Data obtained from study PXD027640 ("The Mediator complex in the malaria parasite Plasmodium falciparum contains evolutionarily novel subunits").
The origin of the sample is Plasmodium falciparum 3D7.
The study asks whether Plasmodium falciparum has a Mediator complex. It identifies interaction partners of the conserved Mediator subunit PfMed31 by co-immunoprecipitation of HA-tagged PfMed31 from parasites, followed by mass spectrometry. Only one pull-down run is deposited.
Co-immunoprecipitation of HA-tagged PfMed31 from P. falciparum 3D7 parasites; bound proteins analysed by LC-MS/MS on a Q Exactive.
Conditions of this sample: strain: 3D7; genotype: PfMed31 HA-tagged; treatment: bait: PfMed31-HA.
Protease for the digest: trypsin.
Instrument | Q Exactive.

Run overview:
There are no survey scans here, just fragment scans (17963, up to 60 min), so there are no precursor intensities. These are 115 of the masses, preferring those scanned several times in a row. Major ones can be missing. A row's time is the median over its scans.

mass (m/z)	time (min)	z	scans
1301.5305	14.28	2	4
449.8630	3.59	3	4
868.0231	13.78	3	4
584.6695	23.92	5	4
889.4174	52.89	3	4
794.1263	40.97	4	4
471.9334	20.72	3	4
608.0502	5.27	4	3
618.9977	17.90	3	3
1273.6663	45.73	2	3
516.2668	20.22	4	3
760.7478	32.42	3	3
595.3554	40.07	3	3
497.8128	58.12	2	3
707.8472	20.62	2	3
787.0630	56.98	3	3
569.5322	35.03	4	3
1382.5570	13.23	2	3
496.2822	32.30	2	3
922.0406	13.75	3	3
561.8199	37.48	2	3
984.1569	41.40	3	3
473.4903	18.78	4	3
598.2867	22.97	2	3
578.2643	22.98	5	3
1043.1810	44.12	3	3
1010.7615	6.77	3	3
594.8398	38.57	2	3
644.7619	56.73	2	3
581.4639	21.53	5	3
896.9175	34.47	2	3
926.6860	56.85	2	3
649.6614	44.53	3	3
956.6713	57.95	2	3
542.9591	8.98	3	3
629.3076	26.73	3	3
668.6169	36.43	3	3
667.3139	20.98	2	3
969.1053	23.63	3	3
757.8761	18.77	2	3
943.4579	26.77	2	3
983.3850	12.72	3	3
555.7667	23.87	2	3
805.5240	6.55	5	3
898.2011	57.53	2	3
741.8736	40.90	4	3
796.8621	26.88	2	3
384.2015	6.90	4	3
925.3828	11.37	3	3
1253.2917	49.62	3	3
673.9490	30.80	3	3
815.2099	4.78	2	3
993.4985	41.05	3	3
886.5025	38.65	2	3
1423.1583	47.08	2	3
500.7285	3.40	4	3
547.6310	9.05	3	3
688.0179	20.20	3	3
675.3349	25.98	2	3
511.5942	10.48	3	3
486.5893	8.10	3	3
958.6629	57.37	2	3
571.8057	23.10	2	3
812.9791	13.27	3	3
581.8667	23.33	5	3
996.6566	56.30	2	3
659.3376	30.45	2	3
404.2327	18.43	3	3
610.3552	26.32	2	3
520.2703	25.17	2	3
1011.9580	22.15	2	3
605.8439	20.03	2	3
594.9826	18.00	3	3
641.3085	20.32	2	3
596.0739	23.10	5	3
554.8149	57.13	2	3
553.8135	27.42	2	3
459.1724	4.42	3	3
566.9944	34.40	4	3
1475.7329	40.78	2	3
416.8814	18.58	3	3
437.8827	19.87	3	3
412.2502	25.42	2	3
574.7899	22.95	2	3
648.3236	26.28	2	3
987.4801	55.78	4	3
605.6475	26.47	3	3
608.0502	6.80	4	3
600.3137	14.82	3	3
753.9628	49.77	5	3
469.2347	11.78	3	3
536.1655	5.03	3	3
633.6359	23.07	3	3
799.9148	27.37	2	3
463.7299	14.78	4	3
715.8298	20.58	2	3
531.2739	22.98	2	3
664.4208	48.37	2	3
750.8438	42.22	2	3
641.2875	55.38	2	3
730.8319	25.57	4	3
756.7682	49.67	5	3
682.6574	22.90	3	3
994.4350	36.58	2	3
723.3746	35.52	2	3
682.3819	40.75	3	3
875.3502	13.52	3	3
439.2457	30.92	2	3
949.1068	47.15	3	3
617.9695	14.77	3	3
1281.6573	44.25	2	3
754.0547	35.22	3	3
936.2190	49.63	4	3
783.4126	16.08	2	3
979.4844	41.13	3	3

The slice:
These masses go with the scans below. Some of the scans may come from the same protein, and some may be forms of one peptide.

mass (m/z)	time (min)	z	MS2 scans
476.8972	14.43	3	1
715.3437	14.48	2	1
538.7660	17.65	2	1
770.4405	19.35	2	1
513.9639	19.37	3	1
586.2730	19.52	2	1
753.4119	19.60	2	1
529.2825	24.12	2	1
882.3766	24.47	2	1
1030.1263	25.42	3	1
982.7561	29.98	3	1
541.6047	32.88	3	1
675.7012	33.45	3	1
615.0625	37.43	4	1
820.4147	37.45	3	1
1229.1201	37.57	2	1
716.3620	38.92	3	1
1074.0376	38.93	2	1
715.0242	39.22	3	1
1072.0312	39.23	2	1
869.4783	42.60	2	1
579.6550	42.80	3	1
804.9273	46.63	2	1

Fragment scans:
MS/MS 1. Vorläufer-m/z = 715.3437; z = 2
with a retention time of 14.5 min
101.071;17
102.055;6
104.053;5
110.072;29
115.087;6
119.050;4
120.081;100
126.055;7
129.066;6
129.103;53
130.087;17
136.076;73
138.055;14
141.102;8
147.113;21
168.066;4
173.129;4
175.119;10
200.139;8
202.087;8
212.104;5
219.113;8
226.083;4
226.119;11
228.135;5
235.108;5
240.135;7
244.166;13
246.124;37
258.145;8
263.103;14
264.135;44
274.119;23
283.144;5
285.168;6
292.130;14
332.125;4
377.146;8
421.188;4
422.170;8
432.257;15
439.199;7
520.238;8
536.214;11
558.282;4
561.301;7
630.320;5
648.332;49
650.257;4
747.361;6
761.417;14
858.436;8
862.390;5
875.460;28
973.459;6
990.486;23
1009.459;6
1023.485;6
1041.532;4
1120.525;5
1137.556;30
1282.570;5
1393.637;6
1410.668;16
Identified fragments: {"147.113": "y1+", "432.257": "y3+", "561.301": "y4+", "648.332": "y5+", "761.417": "y6+", "875.460": "y7+", "990.486": "y8+", "1137.556": "y9+", "292.130": "b2+", "439.199": "b3+", "1282.570": "b10+", "129.103": "y1-H2O+", "130.087": "y1-NH3+", "258.145": "y2-H2O+", "630.320": "y5-H2O+", "858.436": "y7-NH3+", "973.459": "y8-NH3+", "1120.525": "y9-NH3+", "274.119": "b2-H2O+", "421.188": "b3-H2O+", "422.170": "b3-NH3+", "536.214": "b4-H2O+", "650.257": "b5-H2O+", "101.071": "a1+", "264.135": "a2+", "200.139": "int. NI-CO", "228.135": "int. NI", "235.108": "int. FD-CO", "263.103": "int. FD", "377.146": "int. FDN", "102.055": "immonium E", "120.081": "immonium F", "136.076": "immonium Y"}
Ranking:
  QYFDNISEREK selected as M+1: 99%

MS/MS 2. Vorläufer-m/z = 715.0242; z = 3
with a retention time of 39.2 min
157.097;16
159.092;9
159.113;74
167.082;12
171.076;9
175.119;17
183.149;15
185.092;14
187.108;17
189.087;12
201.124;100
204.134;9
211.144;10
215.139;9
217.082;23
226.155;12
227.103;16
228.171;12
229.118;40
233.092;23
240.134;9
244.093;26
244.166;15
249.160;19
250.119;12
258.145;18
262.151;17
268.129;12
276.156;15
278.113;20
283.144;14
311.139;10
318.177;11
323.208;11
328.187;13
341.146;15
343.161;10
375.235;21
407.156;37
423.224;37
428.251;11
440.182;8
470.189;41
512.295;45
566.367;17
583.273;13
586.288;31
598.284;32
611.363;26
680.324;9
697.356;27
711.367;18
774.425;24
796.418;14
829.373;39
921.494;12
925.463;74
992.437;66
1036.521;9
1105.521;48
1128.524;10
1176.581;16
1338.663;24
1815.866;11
Identified fragments: {"276.156": "y2+", "423.224": "y3+", "586.288": "y4+", "829.373": "y6+", "992.437": "y7+", "1105.521": "y8+", "1815.866": "y14+", "229.118": "b2+", "328.187": "b3+", "796.418": "b7+", "925.463": "b8+", "258.145": "y2-H2O+", "201.124": "a2+", "341.146": "int. PEN", "407.156": "int. YNE", "440.182": "int. EYF", "470.189": "int. PENE", "583.273": "int. PENEI"}
Ranking:
  DIVKPENEILYNEYFEK: 99%

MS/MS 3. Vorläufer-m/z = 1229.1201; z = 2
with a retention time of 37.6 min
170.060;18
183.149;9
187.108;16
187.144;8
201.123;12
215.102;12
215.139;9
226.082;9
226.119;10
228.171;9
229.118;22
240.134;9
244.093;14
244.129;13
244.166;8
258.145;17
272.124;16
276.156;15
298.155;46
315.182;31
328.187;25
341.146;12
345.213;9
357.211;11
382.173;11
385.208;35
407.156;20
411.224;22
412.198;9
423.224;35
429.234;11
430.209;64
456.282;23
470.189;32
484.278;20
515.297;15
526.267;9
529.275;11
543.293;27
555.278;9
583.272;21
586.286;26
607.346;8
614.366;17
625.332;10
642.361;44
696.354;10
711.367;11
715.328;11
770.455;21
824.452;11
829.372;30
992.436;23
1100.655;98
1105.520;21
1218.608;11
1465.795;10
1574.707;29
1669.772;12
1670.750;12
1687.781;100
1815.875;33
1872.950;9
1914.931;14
Compared with scan 2, this peptide measures about 314.17 Da heavier. The peaks in common include that scan's y2+, y3+, y4+, y6+, y7+, y8+ and y14+. Shifted by that mass: scan 2's b2+ to 543.293 (b4+ here), b3+ to 642.361 (b5+ here).
Identified fragments: {"276.156": "y2+", "423.224": "y3+", "586.286": "y4+", "715.328": "y5+", "829.372": "y6+", "992.436": "y7+", "1105.520": "y8+", "1218.608": "y9+", "1687.781": "y13+", "1815.875": "y14+", "1914.931": "y15+", "315.182": "b2+", "430.209": "b3+", "543.293": "b4+", "642.361": "b5+", "770.455": "b6+", "1465.795": "b12+", "258.145": "y2-H2O+", "1669.772": "y13-H2O+", "1670.750": "y13-NH3+", "298.155": "b2-NH3+", "412.198": "b3-H2O+", "526.267": "b4-NH3+", "625.332": "b5-NH3+", "515.297": "a4+", "614.366": "a5+", "201.123": "int. DI-CO", "226.082": "int. EN-H2O", "228.171": "int. VK", "229.118": "int. DI", "244.093": "int. EN", "244.129": "int. KD", "328.187": "int. DIV", "341.146": "int. PEN", "357.211": "int. KDI", "407.156": "int. YNE", "456.282": "int. KDIV", "470.189": "int. PENE", "583.272": "int. PENEI", "696.354": "int. PENEIL"}
Ranking:
  WKDIVKPENEILYNEYFEK: 99%

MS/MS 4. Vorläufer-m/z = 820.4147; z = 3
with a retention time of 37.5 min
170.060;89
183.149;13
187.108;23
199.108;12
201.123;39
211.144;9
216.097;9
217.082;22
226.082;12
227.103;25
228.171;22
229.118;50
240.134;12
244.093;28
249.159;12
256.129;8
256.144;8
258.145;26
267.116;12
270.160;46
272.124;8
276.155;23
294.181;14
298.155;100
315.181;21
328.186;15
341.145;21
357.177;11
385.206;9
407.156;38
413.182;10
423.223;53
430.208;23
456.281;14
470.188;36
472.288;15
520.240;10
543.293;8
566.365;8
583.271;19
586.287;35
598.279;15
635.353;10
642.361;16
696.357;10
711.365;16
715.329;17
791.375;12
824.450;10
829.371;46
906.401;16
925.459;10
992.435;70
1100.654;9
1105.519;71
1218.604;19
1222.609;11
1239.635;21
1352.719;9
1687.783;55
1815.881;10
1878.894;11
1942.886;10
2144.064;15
Identified fragments: {"276.155": "y2+", "423.223": "y3+", "586.287": "y4+", "715.329": "y5+", "829.371": "y6+", "992.435": "y7+", "1105.519": "y8+", "1218.604": "y9+", "1687.783": "y13+", "1815.881": "y14+", "315.181": "b2+", "430.208": "b3+", "543.293": "b4+", "642.361": "b5+", "1239.635": "b10+", "1352.719": "b11+", "258.145": "y2-H2O+", "298.155": "b2-NH3+", "413.182": "b3-NH3+", "1222.609": "b10-NH3+", "199.108": "int. PE-CO", "201.123": "int. DI-CO", "216.097": "int. EN-CO", "226.082": "int. EN-H2O", "227.103": "int. PE", "228.171": "int. VK", "229.118": "int. DI", "244.093": "int. EN", "328.186": "int. DIV", "341.145": "int. PEN", "357.177": "int. NEI", "407.156": "int. YNE", "456.281": "int. KDIV", "470.188": "int. PENE", "520.240": "int. LYNE", "583.271": "int. PENEI", "696.357": "int. PENEIL"}
Ranking:
  WKDIVKPENEILYNEYFEK selected as M+2: 99%

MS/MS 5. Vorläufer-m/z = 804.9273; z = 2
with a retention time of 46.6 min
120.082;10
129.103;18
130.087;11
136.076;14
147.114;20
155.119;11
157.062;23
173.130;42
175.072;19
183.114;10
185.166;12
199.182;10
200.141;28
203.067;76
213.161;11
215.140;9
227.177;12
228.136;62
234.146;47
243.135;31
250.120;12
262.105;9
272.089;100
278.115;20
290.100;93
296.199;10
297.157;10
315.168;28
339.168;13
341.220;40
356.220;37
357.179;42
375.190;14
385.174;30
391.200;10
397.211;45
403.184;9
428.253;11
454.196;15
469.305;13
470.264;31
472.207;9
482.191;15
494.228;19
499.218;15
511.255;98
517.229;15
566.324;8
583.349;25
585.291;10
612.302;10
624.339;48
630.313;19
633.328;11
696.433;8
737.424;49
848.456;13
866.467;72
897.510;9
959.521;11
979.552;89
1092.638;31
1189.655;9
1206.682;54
Identified fragments: {"147.114": "y1+", "234.146": "y2+", "397.211": "y3+", "511.255": "y4+", "624.339": "y5+", "737.424": "y6+", "866.467": "y7+", "979.552": "y8+", "1092.638": "y9+", "1206.682": "y10+", "203.067": "b2+", "290.100": "b3+", "403.184": "b4+", "517.229": "b5+", "630.313": "b6+", "129.103": "y1-H2O+", "130.087": "y1-NH3+", "494.228": "y4-NH3+", "848.456": "y7-H2O+", "1189.655": "y10-NH3+", "272.089": "b3-H2O+", "385.174": "b4-H2O+", "499.218": "b5-H2O+", "612.302": "b6-H2O+", "175.072": "a2+", "262.105": "a3+", "375.190": "a4+", "199.182": "int. LL-CO", "200.141": "int. IN-CO", "215.140": "int. LE-CO", "227.177": "int. LL", "228.136": "int. IN", "243.135": "int. LE", "250.120": "int. NY-CO", "278.115": "int. NY", "297.157": "int. SIN-H2O", "315.168": "int. SIN", "341.220": "int. INL", "356.220": "int. LLE", "391.200": "int. INY", "428.253": "int. SINL", "469.305": "int. LLEL", "470.264": "int. NLLE", "136.076": "immonium Y"}
Ranking:
  SDSINLLELINYSK: 99%

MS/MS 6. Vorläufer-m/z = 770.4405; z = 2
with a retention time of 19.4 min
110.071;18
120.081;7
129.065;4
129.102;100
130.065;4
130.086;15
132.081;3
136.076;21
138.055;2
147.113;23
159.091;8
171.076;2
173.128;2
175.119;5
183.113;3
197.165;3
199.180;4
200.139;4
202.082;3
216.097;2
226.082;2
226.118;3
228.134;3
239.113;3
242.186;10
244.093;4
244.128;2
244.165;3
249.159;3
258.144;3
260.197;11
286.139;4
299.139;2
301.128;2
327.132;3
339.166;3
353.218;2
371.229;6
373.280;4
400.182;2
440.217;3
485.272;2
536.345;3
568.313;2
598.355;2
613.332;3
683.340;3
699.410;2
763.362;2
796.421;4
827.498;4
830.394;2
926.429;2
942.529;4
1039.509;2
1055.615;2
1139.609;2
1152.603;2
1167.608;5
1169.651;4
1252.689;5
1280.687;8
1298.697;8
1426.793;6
Identified fragments: {"147.113": "y1+", "260.197": "y2+", "373.280": "y3+", "536.345": "y4+", "699.410": "y5+", "827.498": "y6+", "942.529": "y7+", "1055.615": "y8+", "1169.651": "y9+", "1298.697": "y10+", "1426.793": "y11+", "242.186": "b2+", "371.229": "b3+", "485.272": "b4+", "598.355": "b5+", "1167.608": "b9+", "1280.687": "b10+", "129.102": "y1-H2O+", "130.086": "y1-NH3+", "353.218": "b3-H2O+", "1139.609": "a9+", "1252.689": "a10+", "440.217": "int. YYL", "568.313": "int. KYYL", "136.076": "immonium Y"}
Ranking:
  IKENIDKYYLIK: 99%

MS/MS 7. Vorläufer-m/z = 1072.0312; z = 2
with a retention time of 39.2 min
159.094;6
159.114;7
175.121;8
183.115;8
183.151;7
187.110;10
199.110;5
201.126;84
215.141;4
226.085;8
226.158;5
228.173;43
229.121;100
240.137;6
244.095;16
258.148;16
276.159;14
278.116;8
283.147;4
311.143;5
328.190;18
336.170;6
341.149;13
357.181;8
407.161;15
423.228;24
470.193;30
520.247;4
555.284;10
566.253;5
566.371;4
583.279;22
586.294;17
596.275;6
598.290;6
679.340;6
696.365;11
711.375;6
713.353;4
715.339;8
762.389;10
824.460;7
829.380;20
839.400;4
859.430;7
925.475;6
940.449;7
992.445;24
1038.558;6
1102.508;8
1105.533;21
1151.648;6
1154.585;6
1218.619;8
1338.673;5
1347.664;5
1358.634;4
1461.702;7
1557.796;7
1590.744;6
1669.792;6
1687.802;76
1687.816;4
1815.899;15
The same neutral mass as scan 2, in a different charge state and at about the same time. The peaks in common include that scan's b8+, y2+, y3+, y4+, y6+, y7+, y8+ and y14+.
Identified fragments: {"276.159": "y2+", "423.228": "y3+", "586.294": "y4+", "715.339": "y5+", "829.380": "y6+", "992.445": "y7+", "1105.533": "y8+", "1218.619": "y9+", "1347.664": "y10+", "1461.702": "y11+", "1590.744": "y12+", "1687.802": "y13+", "1815.899": "y14+", "229.121": "b2+", "328.190": "b3+", "925.475": "b8+", "1038.558": "b9+", "1151.648": "b10+", "1557.796": "b13+", "258.148": "y2-H2O+", "1669.792": "y13-H2O+", "201.126": "a2+", "226.085": "int. EN-H2O", "226.158": "int. KP", "228.173": "int. VK", "244.095": "int. EN", "278.116": "int. YN", "283.147": "int. YF-CO", "311.143": "int. YF", "341.149": "int. PEN", "357.181": "int. NEI", "407.161": "int. YNE", "470.193": "int. PENE", "520.247": "int. LYNE", "583.279": "int. PENEI", "696.365": "int. PENEIL"}
Ranking:
  DIVKPENEILYNEYFEK: 99%

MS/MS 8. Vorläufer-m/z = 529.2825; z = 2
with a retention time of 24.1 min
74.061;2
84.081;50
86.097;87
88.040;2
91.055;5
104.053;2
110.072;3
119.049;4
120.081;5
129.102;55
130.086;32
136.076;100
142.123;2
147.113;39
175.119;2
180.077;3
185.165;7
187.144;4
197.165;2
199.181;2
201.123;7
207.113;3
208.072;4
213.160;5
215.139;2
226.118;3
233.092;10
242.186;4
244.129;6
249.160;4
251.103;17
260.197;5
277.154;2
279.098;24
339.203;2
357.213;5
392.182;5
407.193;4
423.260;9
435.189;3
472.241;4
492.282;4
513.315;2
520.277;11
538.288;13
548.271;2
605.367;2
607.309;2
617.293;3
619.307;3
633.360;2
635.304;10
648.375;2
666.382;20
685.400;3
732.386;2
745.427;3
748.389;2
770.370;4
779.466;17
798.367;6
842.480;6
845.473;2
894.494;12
Identified fragments: {"147.113": "y1+", "260.197": "y2+", "423.260": "y3+", "538.288": "y4+", "666.382": "y5+", "779.466": "y6+", "894.494": "y7+", "279.098": "b2+", "392.182": "b3+", "520.277": "b4+", "635.304": "b5+", "798.367": "b6+", "129.102": "y1-H2O+", "130.086": "y1-NH3+", "242.186": "y2-H2O+", "648.375": "y5-H2O+", "617.293": "b5-H2O+", "251.103": "a2+", "492.282": "a4+", "607.309": "a5+", "770.370": "a6+", "244.129": "int. KD", "249.160": "int. YI-CO", "277.154": "int. YI", "357.213": "int. DIK", "407.193": "int. KDY", "472.241": "int. DIKD", "84.081": "immonium K-NH3", "86.097": "immonium L/I", "88.040": "immonium D", "136.076": "immonium Y"}
Ranking:
  YDIKDYIK: 99%

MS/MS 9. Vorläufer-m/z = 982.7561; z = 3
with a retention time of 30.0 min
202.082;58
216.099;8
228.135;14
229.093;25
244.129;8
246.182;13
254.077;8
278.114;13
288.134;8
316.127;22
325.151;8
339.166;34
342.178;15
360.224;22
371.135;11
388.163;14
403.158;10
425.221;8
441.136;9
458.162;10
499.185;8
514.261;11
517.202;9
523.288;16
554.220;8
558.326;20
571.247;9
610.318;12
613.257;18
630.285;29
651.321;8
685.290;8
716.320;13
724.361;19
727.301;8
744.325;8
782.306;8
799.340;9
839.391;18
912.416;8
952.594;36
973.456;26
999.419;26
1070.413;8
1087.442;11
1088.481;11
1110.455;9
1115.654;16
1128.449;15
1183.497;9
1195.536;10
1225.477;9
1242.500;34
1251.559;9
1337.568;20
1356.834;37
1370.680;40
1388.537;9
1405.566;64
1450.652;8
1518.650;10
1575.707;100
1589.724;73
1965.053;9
Identified fragments: {"246.182": "y2+", "360.224": "y3+", "523.288": "y4+", "610.318": "y5+", "724.361": "y6+", "839.391": "y7+", "999.419": "y8+", "1128.449": "y9+", "1242.500": "y10+", "1405.566": "y11+", "1518.650": "y12+", "202.082": "b2+", "316.127": "b3+", "403.158": "b4+", "517.202": "b5+", "630.285": "b6+", "744.325": "b7+", "1087.442": "b10+", "1110.455": "y9-H2O+", "1225.477": "y10-NH3+", "1388.537": "y11-NH3+", "499.185": "b5-H2O+", "613.257": "b6-NH3+", "727.301": "b7-NH3+", "1070.413": "b10-NH3+", "1183.497": "b11-NH3+", "288.134": "a3+", "228.135": "int. NI", "229.093": "int. NN", "278.114": "int. YN", "342.178": "int. NIN", "458.162": "int. NNND"}
Ranking:
  NSNSNINNNDINNIYNEC(cam)DNSYNVK: 99%

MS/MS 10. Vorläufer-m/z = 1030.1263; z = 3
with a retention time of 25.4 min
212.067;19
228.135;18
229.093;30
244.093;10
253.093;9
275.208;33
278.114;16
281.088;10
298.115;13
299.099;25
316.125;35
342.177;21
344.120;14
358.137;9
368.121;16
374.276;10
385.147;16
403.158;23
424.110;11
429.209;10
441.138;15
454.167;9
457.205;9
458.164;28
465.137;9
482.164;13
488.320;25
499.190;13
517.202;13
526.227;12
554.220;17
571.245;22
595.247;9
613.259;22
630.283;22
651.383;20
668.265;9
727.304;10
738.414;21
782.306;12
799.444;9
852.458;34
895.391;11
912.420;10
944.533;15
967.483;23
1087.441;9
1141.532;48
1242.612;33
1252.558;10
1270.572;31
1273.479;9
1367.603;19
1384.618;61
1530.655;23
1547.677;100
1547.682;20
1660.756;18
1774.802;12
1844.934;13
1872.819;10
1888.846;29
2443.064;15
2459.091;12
Relative to scan 9, the neutral mass is about 142.11 Da heavier. Shared peaks include scan 9's b3+, b4+, b5+, b6+ and b10+. Moved by the same mass: scan 9's y8+ to 1141.532 (y9+ here), y9+ to 1270.572 (y10+ here), y10+ to 1384.618 (y11+ here), y11+ to 1547.677 (y12+ here), y12+ to 1660.756 (y13+ here).
Identified fragments: {"275.208": "y2+", "374.276": "y3+", "488.320": "y4+", "651.383": "y5+", "738.414": "y6+", "852.458": "y7+", "967.483": "y8+", "1141.532": "y9+", "1270.572": "y10+", "1384.618": "y11+", "1547.677": "y12+", "1660.756": "y13+", "1774.802": "y14+", "1888.846": "y15+", "2459.091": "y20+", "316.125": "b3+", "403.158": "b4+", "517.202": "b5+", "630.283": "b6+", "1087.441": "b10+", "1252.558": "y10-H2O+", "1367.603": "y11-NH3+", "1530.655": "y12-NH3+", "298.115": "b3-H2O+", "299.099": "b3-NH3+", "385.147": "b4-H2O+", "499.190": "b5-H2O+", "613.259": "b6-NH3+", "727.304": "b7-NH3+", "228.135": "int. NI", "229.093": "int. NN", "244.093": "int. NE", "278.114": "int. YN", "342.177": "int. NIN", "344.120": "int. NND", "429.209": "int. NSNI", "457.205": "int. NNDI", "458.164": "int. NNND"}
Ranking:
  NSNSNINNNDINNIYNEC(pam)DNSYNVKK: 85%
  NNSSNINNNDINNIYNEC(pam)DNSYNVKK: 5%
Two adjacent residues could be the other way round.

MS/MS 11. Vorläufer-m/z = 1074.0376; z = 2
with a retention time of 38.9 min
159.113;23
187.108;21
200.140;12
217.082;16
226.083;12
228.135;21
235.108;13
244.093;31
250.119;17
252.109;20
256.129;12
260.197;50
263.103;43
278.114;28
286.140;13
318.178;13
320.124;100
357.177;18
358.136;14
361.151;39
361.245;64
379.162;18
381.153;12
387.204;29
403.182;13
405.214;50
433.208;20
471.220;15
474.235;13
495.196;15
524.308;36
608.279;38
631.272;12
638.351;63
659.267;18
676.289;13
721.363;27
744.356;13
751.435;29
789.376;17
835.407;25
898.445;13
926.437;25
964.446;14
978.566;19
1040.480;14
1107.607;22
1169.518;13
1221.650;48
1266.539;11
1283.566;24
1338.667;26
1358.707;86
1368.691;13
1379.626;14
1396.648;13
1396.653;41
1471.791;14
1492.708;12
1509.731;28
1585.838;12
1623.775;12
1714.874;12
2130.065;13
Identified fragments: {"260.197": "y2+", "361.245": "y3+", "524.308": "y4+", "638.351": "y5+", "751.435": "y6+", "978.566": "y8+", "1107.607": "y9+", "1221.650": "y10+", "1358.707": "y11+", "1471.791": "y12+", "1585.838": "y13+", "1714.874": "y14+", "263.103": "b2+", "320.124": "b3+", "433.208": "b4+", "676.289": "b6+", "789.376": "b7+", "926.437": "b8+", "1040.480": "b9+", "1169.518": "b10+", "1283.566": "b11+", "1396.648": "b12+", "1509.731": "b13+", "1623.775": "b14+", "659.267": "b6-NH3+", "1266.539": "b11-NH3+", "1379.626": "b12-NH3+", "1492.708": "b13-NH3+", "235.108": "a2+", "405.214": "a4+", "898.445": "a8+", "200.140": "int. NI-CO", "226.083": "int. EN-H2O", "228.135": "int. NI", "244.093": "int. EN", "250.119": "int. NY-CO", "252.109": "int. HN", "278.114": "int. NY", "286.140": "int. DGI", "357.177": "int. IEN", "358.136": "int. NEN", "361.151": "int. NYT-H2O", "379.162": "int. NYT", "381.153": "int. HNE", "471.220": "int. NENL", "495.196": "int. HNEN"}
Ranking:
  FDGIENIHNENLINYTLK: 99%

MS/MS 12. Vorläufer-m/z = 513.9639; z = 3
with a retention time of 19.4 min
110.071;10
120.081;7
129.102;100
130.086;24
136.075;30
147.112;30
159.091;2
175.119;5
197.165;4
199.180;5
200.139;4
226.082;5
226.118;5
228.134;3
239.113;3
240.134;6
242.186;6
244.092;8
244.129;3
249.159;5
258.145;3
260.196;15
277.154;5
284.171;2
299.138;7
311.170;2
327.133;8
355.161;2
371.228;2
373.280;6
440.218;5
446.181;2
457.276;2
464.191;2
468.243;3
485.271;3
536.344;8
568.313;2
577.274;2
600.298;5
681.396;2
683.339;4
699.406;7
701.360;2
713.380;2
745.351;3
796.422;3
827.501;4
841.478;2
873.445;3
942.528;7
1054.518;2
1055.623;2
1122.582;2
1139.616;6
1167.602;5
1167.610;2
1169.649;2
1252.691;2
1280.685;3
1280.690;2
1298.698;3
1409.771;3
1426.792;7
The same neutral mass as scan 6, in a different charge state and at about the same time. Shared peaks include that scan's y3+, y4+, y5+, y6+, y7+, y9+, y10+ and y11+.
Identified fragments: {"147.112": "y1+", "260.196": "y2+", "373.280": "y3+", "536.344": "y4+", "699.406": "y5+", "827.501": "y6+", "942.528": "y7+", "1169.649": "y9+", "1298.698": "y10+", "1426.792": "y11+", "242.186": "b2+", "371.228": "b3+", "485.271": "b4+", "713.380": "b6+", "841.478": "b7+", "1167.602": "b9+", "1280.690": "b10+", "129.102": "y1-H2O+", "130.086": "y1-NH3+", "1409.771": "y11-NH3+", "468.243": "b4-NH3+", "457.276": "a4+", "1252.691": "a10+", "440.218": "int. YYL", "568.313": "int. KYYL", "136.075": "immonium Y"}
Ranking:
  IKENIDKYYLIK: 99%

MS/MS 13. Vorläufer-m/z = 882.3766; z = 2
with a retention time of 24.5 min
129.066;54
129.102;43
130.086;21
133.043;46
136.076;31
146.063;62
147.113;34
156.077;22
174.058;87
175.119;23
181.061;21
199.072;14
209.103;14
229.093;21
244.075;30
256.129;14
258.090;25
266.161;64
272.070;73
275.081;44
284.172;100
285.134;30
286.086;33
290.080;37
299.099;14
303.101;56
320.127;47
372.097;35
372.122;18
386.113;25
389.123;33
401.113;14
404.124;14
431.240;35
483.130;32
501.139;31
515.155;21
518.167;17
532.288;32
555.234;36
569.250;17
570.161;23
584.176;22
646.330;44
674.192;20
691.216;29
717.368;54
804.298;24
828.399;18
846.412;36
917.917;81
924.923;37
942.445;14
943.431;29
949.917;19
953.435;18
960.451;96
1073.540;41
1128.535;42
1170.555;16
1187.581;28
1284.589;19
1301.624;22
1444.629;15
Identified fragments: {"147.113": "y1+", "284.172": "y2+", "431.240": "y3+", "532.288": "y4+", "646.330": "y5+", "717.368": "y6+", "846.412": "y7+", "960.451": "y8+", "1073.540": "y9+", "1187.581": "y10+", "1301.624": "y11+", "174.058": "b1+", "303.101": "b2+", "691.216": "b5+", "804.298": "b6+", "129.102": "y1-H2O+", "130.086": "y1-NH3+", "266.161": "y2-H2O+", "828.399": "y7-H2O+", "942.445": "y8-H2O+", "943.431": "y8-NH3+", "1170.555": "y10-NH3+", "1284.589": "y11-NH3+", "1444.629": "y12-NH3+", "674.192": "b5-NH3+", "146.063": "a1+", "229.093": "int. NN", "272.070": "int. EC(cam)-H2O", "275.081": "int. C(cam)N", "285.134": "int. FH", "290.080": "int. EC(cam)", "386.113": "int. EC(cam)N-H2O", "389.123": "int. C(cam)NN", "404.124": "int. EC(cam)N", "518.167": "int. EC(cam)NN", "133.043": "immonium C(cam)"}
Ranking:
  (ac)-MEC(cam)NNLNEANTFHK: 99%

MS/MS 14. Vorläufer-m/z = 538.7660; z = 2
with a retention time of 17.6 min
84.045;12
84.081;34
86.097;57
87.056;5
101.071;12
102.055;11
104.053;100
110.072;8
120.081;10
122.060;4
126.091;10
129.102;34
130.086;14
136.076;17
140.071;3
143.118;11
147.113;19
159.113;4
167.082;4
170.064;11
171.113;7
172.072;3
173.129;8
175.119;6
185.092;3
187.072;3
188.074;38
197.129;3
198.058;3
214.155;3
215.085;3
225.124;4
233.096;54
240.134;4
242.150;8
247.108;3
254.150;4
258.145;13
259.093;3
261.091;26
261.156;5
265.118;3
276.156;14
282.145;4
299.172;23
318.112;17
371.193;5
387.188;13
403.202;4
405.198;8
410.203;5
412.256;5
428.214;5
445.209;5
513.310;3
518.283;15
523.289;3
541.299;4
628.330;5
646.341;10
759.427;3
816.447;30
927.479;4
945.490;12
Identified fragments: {"147.113": "y1+", "276.156": "y2+", "405.198": "y3+", "518.283": "y4+", "646.341": "y5+", "759.427": "y6+", "816.447": "y7+", "945.490": "y8+", "261.091": "b2+", "318.112": "b3+", "129.102": "y1-H2O+", "130.086": "y1-NH3+", "258.145": "y2-H2O+", "387.188": "y3-H2O+", "628.330": "y5-H2O+", "927.479": "y8-H2O+", "233.096": "a2+", "143.118": "int. GI-CO", "171.113": "int. GI", "187.072": "int. EG", "214.155": "int. IQ-CO", "242.150": "int. IQ", "259.093": "int. EE", "299.172": "int. GIQ", "371.193": "int. QLE", "412.256": "int. GIQL", "428.214": "int. EGIQ", "84.045": "immonium E-H2O", "84.081": "immonium K-NH3", "86.097": "immonium L/I", "101.071": "immonium Q", "102.055": "immonium E", "104.053": "immonium M"}
Ranking:
  MEGIQLEEK: 99%

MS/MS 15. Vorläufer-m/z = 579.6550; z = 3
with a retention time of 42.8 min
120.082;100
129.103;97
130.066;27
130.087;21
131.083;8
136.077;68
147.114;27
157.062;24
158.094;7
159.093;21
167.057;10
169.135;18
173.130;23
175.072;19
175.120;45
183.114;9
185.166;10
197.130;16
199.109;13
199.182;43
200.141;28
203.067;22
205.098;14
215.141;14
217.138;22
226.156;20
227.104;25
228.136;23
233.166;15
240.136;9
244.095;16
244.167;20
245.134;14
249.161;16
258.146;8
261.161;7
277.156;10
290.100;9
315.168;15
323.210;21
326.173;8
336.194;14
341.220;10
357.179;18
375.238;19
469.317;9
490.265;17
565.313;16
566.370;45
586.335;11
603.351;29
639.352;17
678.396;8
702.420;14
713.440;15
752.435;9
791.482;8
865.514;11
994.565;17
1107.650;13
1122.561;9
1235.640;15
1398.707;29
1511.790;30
Compared with scan 5, this peptide measures about 128.10 Da heavier. The peaks in common include that scan's b2+, b3+ and y1+. Moved by the same mass: scan 5's y4+ to 639.352 (y5+ here), y5+ to 752.435 (y6+ here), y6+ to 865.514 (y7+ here), y7+ to 994.565 (y8+ here), y8+ to 1107.650 (y9+ here).
Identified fragments: {"147.114": "y1+", "639.352": "y5+", "752.435": "y6+", "865.514": "y7+", "994.565": "y8+", "1107.650": "y9+", "203.067": "b2+", "290.100": "b3+", "129.103": "y1-H2O+", "130.087": "y1-NH3+", "175.072": "a2+", "136.077": "immonium Y"}
Ranking:
  SDSINLLELINYSKK: 99%

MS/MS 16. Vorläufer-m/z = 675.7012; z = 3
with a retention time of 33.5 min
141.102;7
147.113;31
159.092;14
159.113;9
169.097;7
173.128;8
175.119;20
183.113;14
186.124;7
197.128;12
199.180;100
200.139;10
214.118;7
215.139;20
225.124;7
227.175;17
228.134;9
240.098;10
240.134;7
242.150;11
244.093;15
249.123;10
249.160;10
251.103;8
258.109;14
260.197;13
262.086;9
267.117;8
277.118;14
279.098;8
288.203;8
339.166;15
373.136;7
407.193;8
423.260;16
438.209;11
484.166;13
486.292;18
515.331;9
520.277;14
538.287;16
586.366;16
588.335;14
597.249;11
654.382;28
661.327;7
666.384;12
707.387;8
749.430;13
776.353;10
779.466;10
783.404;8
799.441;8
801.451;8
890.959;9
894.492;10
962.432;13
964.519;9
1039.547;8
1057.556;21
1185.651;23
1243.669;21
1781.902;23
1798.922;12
Relative to scan 8, this peptide measures about 967.53 Da heavier. Recurring here: that scan's y1+, y2+, y3+, y4+, y5+, y6+ and y7+.
Identified fragments: {"147.113": "y1+", "260.197": "y2+", "423.260": "y3+", "538.287": "y4+", "666.384": "y5+", "779.466": "y6+", "894.492": "y7+", "1057.556": "y8+", "1185.651": "y9+", "1798.922": "y14+", "227.175": "b2+", "520.277": "y4-H2O+", "1039.547": "y8-H2O+", "1781.902": "y14-NH3+", "890.959": "y14-H2O++", "199.180": "a2+", "373.136": "int. EEN", "407.193": "int. KYD"}
Ranking:
  LIQEENIKYDIKDYIK: 99%

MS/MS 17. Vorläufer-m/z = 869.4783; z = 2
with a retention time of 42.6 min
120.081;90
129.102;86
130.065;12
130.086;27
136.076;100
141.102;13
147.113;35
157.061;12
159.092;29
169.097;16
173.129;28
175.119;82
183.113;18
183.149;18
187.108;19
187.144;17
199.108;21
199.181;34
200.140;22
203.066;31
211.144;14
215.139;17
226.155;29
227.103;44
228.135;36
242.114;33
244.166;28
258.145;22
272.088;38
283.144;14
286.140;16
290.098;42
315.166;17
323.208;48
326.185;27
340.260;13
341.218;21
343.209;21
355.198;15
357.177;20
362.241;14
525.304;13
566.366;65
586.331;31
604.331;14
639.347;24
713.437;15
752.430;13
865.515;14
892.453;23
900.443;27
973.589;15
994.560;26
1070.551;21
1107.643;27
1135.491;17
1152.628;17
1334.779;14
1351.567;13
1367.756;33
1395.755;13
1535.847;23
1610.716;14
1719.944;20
Identified fragments: {"147.113": "y1+", "362.241": "y3+", "525.304": "y4+", "639.347": "y5+", "752.430": "y6+", "865.515": "y7+", "994.560": "y8+", "1107.643": "y9+", "1334.779": "y11+", "203.066": "b2+", "290.098": "b3+", "129.102": "y1-H2O+", "130.086": "y1-NH3+", "272.088": "b3-H2O+", "315.166": "int. SIN", "341.218": "int. INL", "136.076": "immonium Y"}
Ranking:
  SDSINLLELINYSKK selected as M+1: 99%

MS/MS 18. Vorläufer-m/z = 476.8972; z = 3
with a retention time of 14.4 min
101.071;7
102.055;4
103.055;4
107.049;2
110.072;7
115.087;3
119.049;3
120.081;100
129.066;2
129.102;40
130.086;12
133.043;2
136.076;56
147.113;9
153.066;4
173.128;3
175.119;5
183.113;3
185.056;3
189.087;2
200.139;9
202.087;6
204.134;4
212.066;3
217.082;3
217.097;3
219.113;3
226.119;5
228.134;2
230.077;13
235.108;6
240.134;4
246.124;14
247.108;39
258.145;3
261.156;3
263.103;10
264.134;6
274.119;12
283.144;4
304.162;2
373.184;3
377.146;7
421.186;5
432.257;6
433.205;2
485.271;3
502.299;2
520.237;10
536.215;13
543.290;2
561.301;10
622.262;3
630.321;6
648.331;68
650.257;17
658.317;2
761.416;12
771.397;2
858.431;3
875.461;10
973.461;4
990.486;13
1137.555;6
Identified fragments: {"147.113": "y1+", "432.257": "y3+", "561.301": "y4+", "648.331": "y5+", "761.416": "y6+", "875.461": "y7+", "990.486": "y8+", "1137.555": "y9+", "129.102": "y1-H2O+", "130.086": "y1-NH3+", "258.145": "y2-H2O+", "543.290": "y4-H2O+", "630.321": "y5-H2O+", "858.431": "y7-NH3+", "973.461": "y8-NH3+", "274.119": "b2-H2O+", "421.186": "b3-H2O+", "536.215": "b4-H2O+", "650.257": "b5-H2O+", "101.071": "a1+", "264.134": "a2+", "189.087": "int. SE-CO", "200.139": "int. NI-CO", "217.082": "int. SE", "228.134": "int. NI", "230.077": "int. DN", "235.108": "int. FD-CO", "263.103": "int. FD", "373.184": "int. SER", "377.146": "int. FDN", "102.055": "immonium E", "120.081": "immonium F", "136.076": "immonium Y"}
Ranking:
  QYFDNISEREK: 99%

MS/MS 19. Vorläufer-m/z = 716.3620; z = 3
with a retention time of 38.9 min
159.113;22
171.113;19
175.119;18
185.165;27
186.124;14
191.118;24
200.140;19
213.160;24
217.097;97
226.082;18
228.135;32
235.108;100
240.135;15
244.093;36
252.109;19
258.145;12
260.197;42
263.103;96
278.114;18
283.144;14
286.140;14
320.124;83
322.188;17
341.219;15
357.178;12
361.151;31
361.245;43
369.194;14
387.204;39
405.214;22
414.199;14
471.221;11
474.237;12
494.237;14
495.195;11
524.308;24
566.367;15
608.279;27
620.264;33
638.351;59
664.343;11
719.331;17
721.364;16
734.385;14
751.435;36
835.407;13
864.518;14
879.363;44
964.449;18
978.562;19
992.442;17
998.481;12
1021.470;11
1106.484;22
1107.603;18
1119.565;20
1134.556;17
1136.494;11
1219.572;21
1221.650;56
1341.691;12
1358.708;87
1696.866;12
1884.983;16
Same neutral mass as scan 11, at another charge and at about the same time. Shared peaks include scan 11's y3+, y4+, y5+, y6+, y8+, y9+, y10+ and y11+.
Identified fragments: {"260.197": "y2+", "361.245": "y3+", "524.308": "y4+", "638.351": "y5+", "751.435": "y6+", "864.518": "y7+", "978.562": "y8+", "1107.603": "y9+", "1221.650": "y10+", "1358.708": "y11+", "1884.983": "y16+", "263.103": "b2+", "320.124": "b3+", "1341.691": "y11-NH3+", "1696.866": "y14-H2O+", "235.108": "a2+", "171.113": "int. GI", "200.140": "int. NI-CO", "226.082": "int. EN-H2O", "228.135": "int. NI", "244.093": "int. EN", "252.109": "int. HN", "278.114": "int. NY", "286.140": "int. DGI", "341.219": "int. NLI", "357.178": "int. IEN", "414.199": "int. GIEN", "471.221": "int. NENL", "494.237": "int. ENIH", "495.195": "int. HNEN"}
Ranking:
  FDGIENIHNENLINYTLK: 99%

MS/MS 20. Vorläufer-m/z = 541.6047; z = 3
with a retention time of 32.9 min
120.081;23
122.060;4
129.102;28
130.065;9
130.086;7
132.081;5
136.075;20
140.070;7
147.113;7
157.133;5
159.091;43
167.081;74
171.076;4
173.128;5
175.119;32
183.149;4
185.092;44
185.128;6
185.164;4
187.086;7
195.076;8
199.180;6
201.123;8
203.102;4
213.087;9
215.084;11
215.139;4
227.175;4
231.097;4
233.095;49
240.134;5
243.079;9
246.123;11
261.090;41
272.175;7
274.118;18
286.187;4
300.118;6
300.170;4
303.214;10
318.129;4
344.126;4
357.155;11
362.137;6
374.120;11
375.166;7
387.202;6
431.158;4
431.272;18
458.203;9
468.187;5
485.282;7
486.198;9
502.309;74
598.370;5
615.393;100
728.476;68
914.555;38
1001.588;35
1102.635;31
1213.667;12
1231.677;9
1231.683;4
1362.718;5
Identified fragments: {"175.119": "y1+", "303.214": "y2+", "431.272": "y3+", "502.309": "y4+", "615.393": "y5+", "728.476": "y6+", "914.555": "y7+", "1001.588": "y8+", "1102.635": "y9+", "1231.677": "y10+", "1362.718": "y11+", "261.090": "b2+", "286.187": "y2-NH3+", "485.282": "y4-NH3+", "598.370": "y5-NH3+", "1213.667": "y10-H2O+", "243.079": "b2-H2O+", "374.120": "b3-H2O+", "233.095": "a2+", "157.133": "int. LA-CO", "185.128": "int. LA", "199.180": "int. LL-CO", "203.102": "int. ET-CO", "213.087": "int. ET-H2O", "227.175": "int. LL", "231.097": "int. ET", "246.123": "int. SW-CO", "272.175": "int. WL-CO", "274.118": "int. SW", "300.118": "int. ETS-H2O", "300.170": "int. WL", "318.129": "int. ETS", "344.126": "int. MET-H2O", "357.155": "int. TSW-H2O", "362.137": "int. MET", "375.166": "int. TSW", "387.202": "int. SWL", "159.091": "immonium W"}
Ranking:
  EMMETSWLLAQKR: 99%

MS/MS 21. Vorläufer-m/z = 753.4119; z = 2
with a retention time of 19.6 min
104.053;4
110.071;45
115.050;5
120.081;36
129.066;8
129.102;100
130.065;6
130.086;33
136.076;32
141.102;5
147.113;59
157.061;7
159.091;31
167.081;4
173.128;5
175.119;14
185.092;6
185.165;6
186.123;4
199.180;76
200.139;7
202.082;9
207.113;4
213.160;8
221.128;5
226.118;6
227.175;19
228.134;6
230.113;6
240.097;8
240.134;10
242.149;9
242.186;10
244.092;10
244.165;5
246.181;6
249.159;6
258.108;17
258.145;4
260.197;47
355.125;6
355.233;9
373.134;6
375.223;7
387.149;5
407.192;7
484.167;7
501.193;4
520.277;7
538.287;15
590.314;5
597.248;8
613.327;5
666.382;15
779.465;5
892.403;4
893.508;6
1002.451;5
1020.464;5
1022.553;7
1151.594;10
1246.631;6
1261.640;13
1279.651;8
Against scan 16, this peptide measures about 519.27 Da lighter. Recurring here: scan 16's b2+, y1+ and y2+. Moved by the same mass: scan 16's y7+ to 375.223 (y3+ here), y8+ to 538.287 (y4+ here), y9+ to 666.382 (y5+ here), y14+ to 1279.651 (y10+ here).
Identified fragments: {"147.113": "y1+", "260.197": "y2+", "375.223": "y3+", "538.287": "y4+", "666.382": "y5+", "779.465": "y6+", "893.508": "y7+", "1022.553": "y8+", "1151.594": "y9+", "1279.651": "y10+", "227.175": "b2+", "355.233": "b3+", "1246.631": "b10+", "129.102": "y1-H2O+", "130.086": "y1-NH3+", "242.186": "y2-H2O+", "520.277": "y4-H2O+", "1261.640": "y10-H2O+", "199.180": "a2+", "200.139": "int. NI-CO", "228.134": "int. NI", "230.113": "int. QE-CO", "240.097": "int. QE-H2O", "242.149": "int. IQ", "244.092": "int. EN", "258.108": "int. QE", "355.125": "int. EEN-H2O", "373.134": "int. EEN", "387.149": "int. QEE", "407.192": "int. KYD", "501.193": "int. QEEN", "136.076": "immonium Y"}
Ranking:
  LIQEENIKYDIK: 99%

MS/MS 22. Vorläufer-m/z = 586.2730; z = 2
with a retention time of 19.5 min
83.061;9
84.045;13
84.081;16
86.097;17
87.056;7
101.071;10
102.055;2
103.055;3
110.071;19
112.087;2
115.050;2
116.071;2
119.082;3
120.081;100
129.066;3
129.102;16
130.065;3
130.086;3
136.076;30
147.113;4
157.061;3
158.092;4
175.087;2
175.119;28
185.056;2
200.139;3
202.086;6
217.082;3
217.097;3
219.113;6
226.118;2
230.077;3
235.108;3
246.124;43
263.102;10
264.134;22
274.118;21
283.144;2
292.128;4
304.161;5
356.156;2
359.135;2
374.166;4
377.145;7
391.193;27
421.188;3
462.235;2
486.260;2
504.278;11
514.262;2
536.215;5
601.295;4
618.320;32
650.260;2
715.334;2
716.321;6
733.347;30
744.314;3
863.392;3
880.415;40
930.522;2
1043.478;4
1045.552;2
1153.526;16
Relative to scan 18, the neutral mass is about 257.14 Da lighter. Moved by the same mass: that scan's y3+ to 175.119 (y1+ here), y4+ to 304.161 (y2+ here), y5+ to 391.193 (y3+ here), y6+ to 504.278 (y4+ here), y7+ to 618.320 (y5+ here).
Identified fragments: {"175.119": "y1+", "304.161": "y2+", "391.193": "y3+", "504.278": "y4+", "618.320": "y5+", "733.347": "y6+", "880.415": "y7+", "1043.478": "y8+", "292.128": "b2+", "158.092": "y1-NH3+", "374.166": "y3-NH3+", "601.295": "y5-NH3+", "715.334": "y6-H2O+", "716.321": "y6-NH3+", "863.392": "y7-NH3+", "274.118": "b2-H2O+", "421.188": "b3-H2O+", "536.215": "b4-H2O+", "650.260": "b5-H2O+", "101.071": "a1+", "264.134": "a2+", "217.082": "int. SE", "230.077": "int. DN", "235.108": "int. FD-CO", "263.102": "int. FD", "377.145": "int. FDN", "84.045": "immonium E-H2O", "86.097": "immonium L/I", "87.056": "immonium N", "102.055": "immonium E", "112.087": "immonium R-NH3", "120.081": "immonium F", "136.076": "immonium Y"}
Ranking:
  QYFDNISER: 99%

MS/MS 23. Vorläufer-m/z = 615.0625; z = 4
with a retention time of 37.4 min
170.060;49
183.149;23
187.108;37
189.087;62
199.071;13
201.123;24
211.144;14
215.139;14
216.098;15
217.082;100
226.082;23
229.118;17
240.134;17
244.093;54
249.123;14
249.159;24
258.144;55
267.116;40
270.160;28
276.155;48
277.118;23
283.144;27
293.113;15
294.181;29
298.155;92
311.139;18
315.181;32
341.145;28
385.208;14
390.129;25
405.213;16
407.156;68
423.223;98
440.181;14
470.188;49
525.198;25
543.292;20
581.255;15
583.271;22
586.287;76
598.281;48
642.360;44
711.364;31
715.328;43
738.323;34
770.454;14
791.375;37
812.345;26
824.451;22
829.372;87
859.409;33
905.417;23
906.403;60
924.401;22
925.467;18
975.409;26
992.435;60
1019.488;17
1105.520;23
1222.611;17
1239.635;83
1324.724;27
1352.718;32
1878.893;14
Same neutral mass as scan 3, at another charge and at about the same time. Recurring here: scan 3's b6+, y2+, y3+, y4+, y5+, y6+, y7+ and y8+.
Identified fragments: {"276.155": "y2+", "423.223": "y3+", "586.287": "y4+", "715.328": "y5+", "829.372": "y6+", "992.435": "y7+", "1105.520": "y8+", "315.181": "b2+", "543.292": "b4+", "642.360": "b5+", "770.454": "b6+", "1239.635": "b10+", "1352.718": "b11+", "258.144": "y2-H2O+", "405.213": "y3-H2O+", "812.345": "y6-NH3+", "975.409": "y7-NH3+", "298.155": "b2-NH3+", "1222.611": "b10-NH3+", "1324.724": "a11+", "201.123": "int. DI-CO", "216.098": "int. EN-CO", "226.082": "int. EN-H2O", "229.118": "int. DI", "244.093": "int. EN", "249.123": "int. FE-CO", "277.118": "int. FE", "283.144": "int. YF-CO", "293.113": "int. EY", "311.139": "int. YF", "341.145": "int. PEN", "407.156": "int. YNE", "440.181": "int. EYF", "470.188": "int. PENE", "583.271": "int. PENEI"}
Ranking:
  WKDIVKPENEILYNEYFEK: 99%

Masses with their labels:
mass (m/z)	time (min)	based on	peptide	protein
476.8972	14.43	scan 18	QYFDNISEREK	Mediator of RNA polymerase II transcription subunit 4, putative (Q8IKI6)
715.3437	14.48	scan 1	QYFDNISEREK selected as M+1	Mediator of RNA polymerase II transcription subunit 4, putative (Q8IKI6)
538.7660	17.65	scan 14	MEGIQLEEK	Mediator of RNA polymerase II transcription subunit 4, putative (Q8IKI6)
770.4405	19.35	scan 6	IKENIDKYYLIK	Mediator of RNA polymerase II transcription subunit 4, putative (Q8IKI6)
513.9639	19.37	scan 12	IKENIDKYYLIK	Mediator of RNA polymerase II transcription subunit 4, putative (Q8IKI6)
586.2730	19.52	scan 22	QYFDNISER	Mediator of RNA polymerase II transcription subunit 4, putative (Q8IKI6)
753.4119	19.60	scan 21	LIQEENIKYDIK	Mediator of RNA polymerase II transcription subunit 4, putative (Q8IKI6)
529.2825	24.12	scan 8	YDIKDYIK	Mediator of RNA polymerase II transcription subunit 4, putative (Q8IKI6)
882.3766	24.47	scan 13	(ac)-MEC(cam)NNLNEANTFHK	Mediator of RNA polymerase II transcription subunit 4, putative (Q8IKI6)
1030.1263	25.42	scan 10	NSNSNINNNDINNIYNEC(pam)DNSYNVKK	Mediator of RNA polymerase II transcription subunit 4, putative (Q8IKI6)
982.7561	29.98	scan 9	NSNSNINNNDINNIYNEC(cam)DNSYNVK	Mediator of RNA polymerase II transcription subunit 4, putative (Q8IKI6)
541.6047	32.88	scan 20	EMMETSWLLAQKR	Mediator of RNA polymerase II transcription subunit 4, putative (Q8IKI6)
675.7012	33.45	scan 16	LIQEENIKYDIKDYIK	Mediator of RNA polymerase II transcription subunit 4, putative (Q8IKI6)
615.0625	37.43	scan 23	WKDIVKPENEILYNEYFEK	Mediator of RNA polymerase II transcription subunit 4, putative (Q8IKI6)
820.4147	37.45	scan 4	WKDIVKPENEILYNEYFEK selected as M+2	Mediator of RNA polymerase II transcription subunit 4, putative (Q8IKI6)
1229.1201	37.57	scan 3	WKDIVKPENEILYNEYFEK	Mediator of RNA polymerase II transcription subunit 4, putative (Q8IKI6)
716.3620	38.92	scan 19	FDGIENIHNENLINYTLK	Mediator of RNA polymerase II transcription subunit 4, putative (Q8IKI6)
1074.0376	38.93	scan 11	FDGIENIHNENLINYTLK	Mediator of RNA polymerase II transcription subunit 4, putative (Q8IKI6)
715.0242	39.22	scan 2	DIVKPENEILYNEYFEK	Mediator of RNA polymerase II transcription subunit 4, putative (Q8IKI6)
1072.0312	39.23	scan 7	DIVKPENEILYNEYFEK	Mediator of RNA polymerase II transcription subunit 4, putative (Q8IKI6)
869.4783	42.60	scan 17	SDSINLLELINYSKK selected as M+1	Mediator of RNA polymerase II transcription subunit 4, putative (Q8IKI6)
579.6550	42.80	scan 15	SDSINLLELINYSKK	Mediator of RNA polymerase II transcription subunit 4, putative (Q8IKI6)
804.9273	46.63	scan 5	SDSINLLELINYSK	Mediator of RNA polymerase II transcription subunit 4, putative (Q8IKI6)

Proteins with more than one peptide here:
- Scans 1, 2, 3, 4, 5, 6, 7, 8, 9, 10, 11, 12, 13, 14, 15, 16, 17, 18, 19, 20, 21, 22 and 23: 16 peptides of Mediator of RNA polymerase II transcription subunit 4, putative (PF3D7_1465200, Q8IKI6). These scans cover residues 1-14, 19-109, 123-133 and 142-178 of its 376 residues.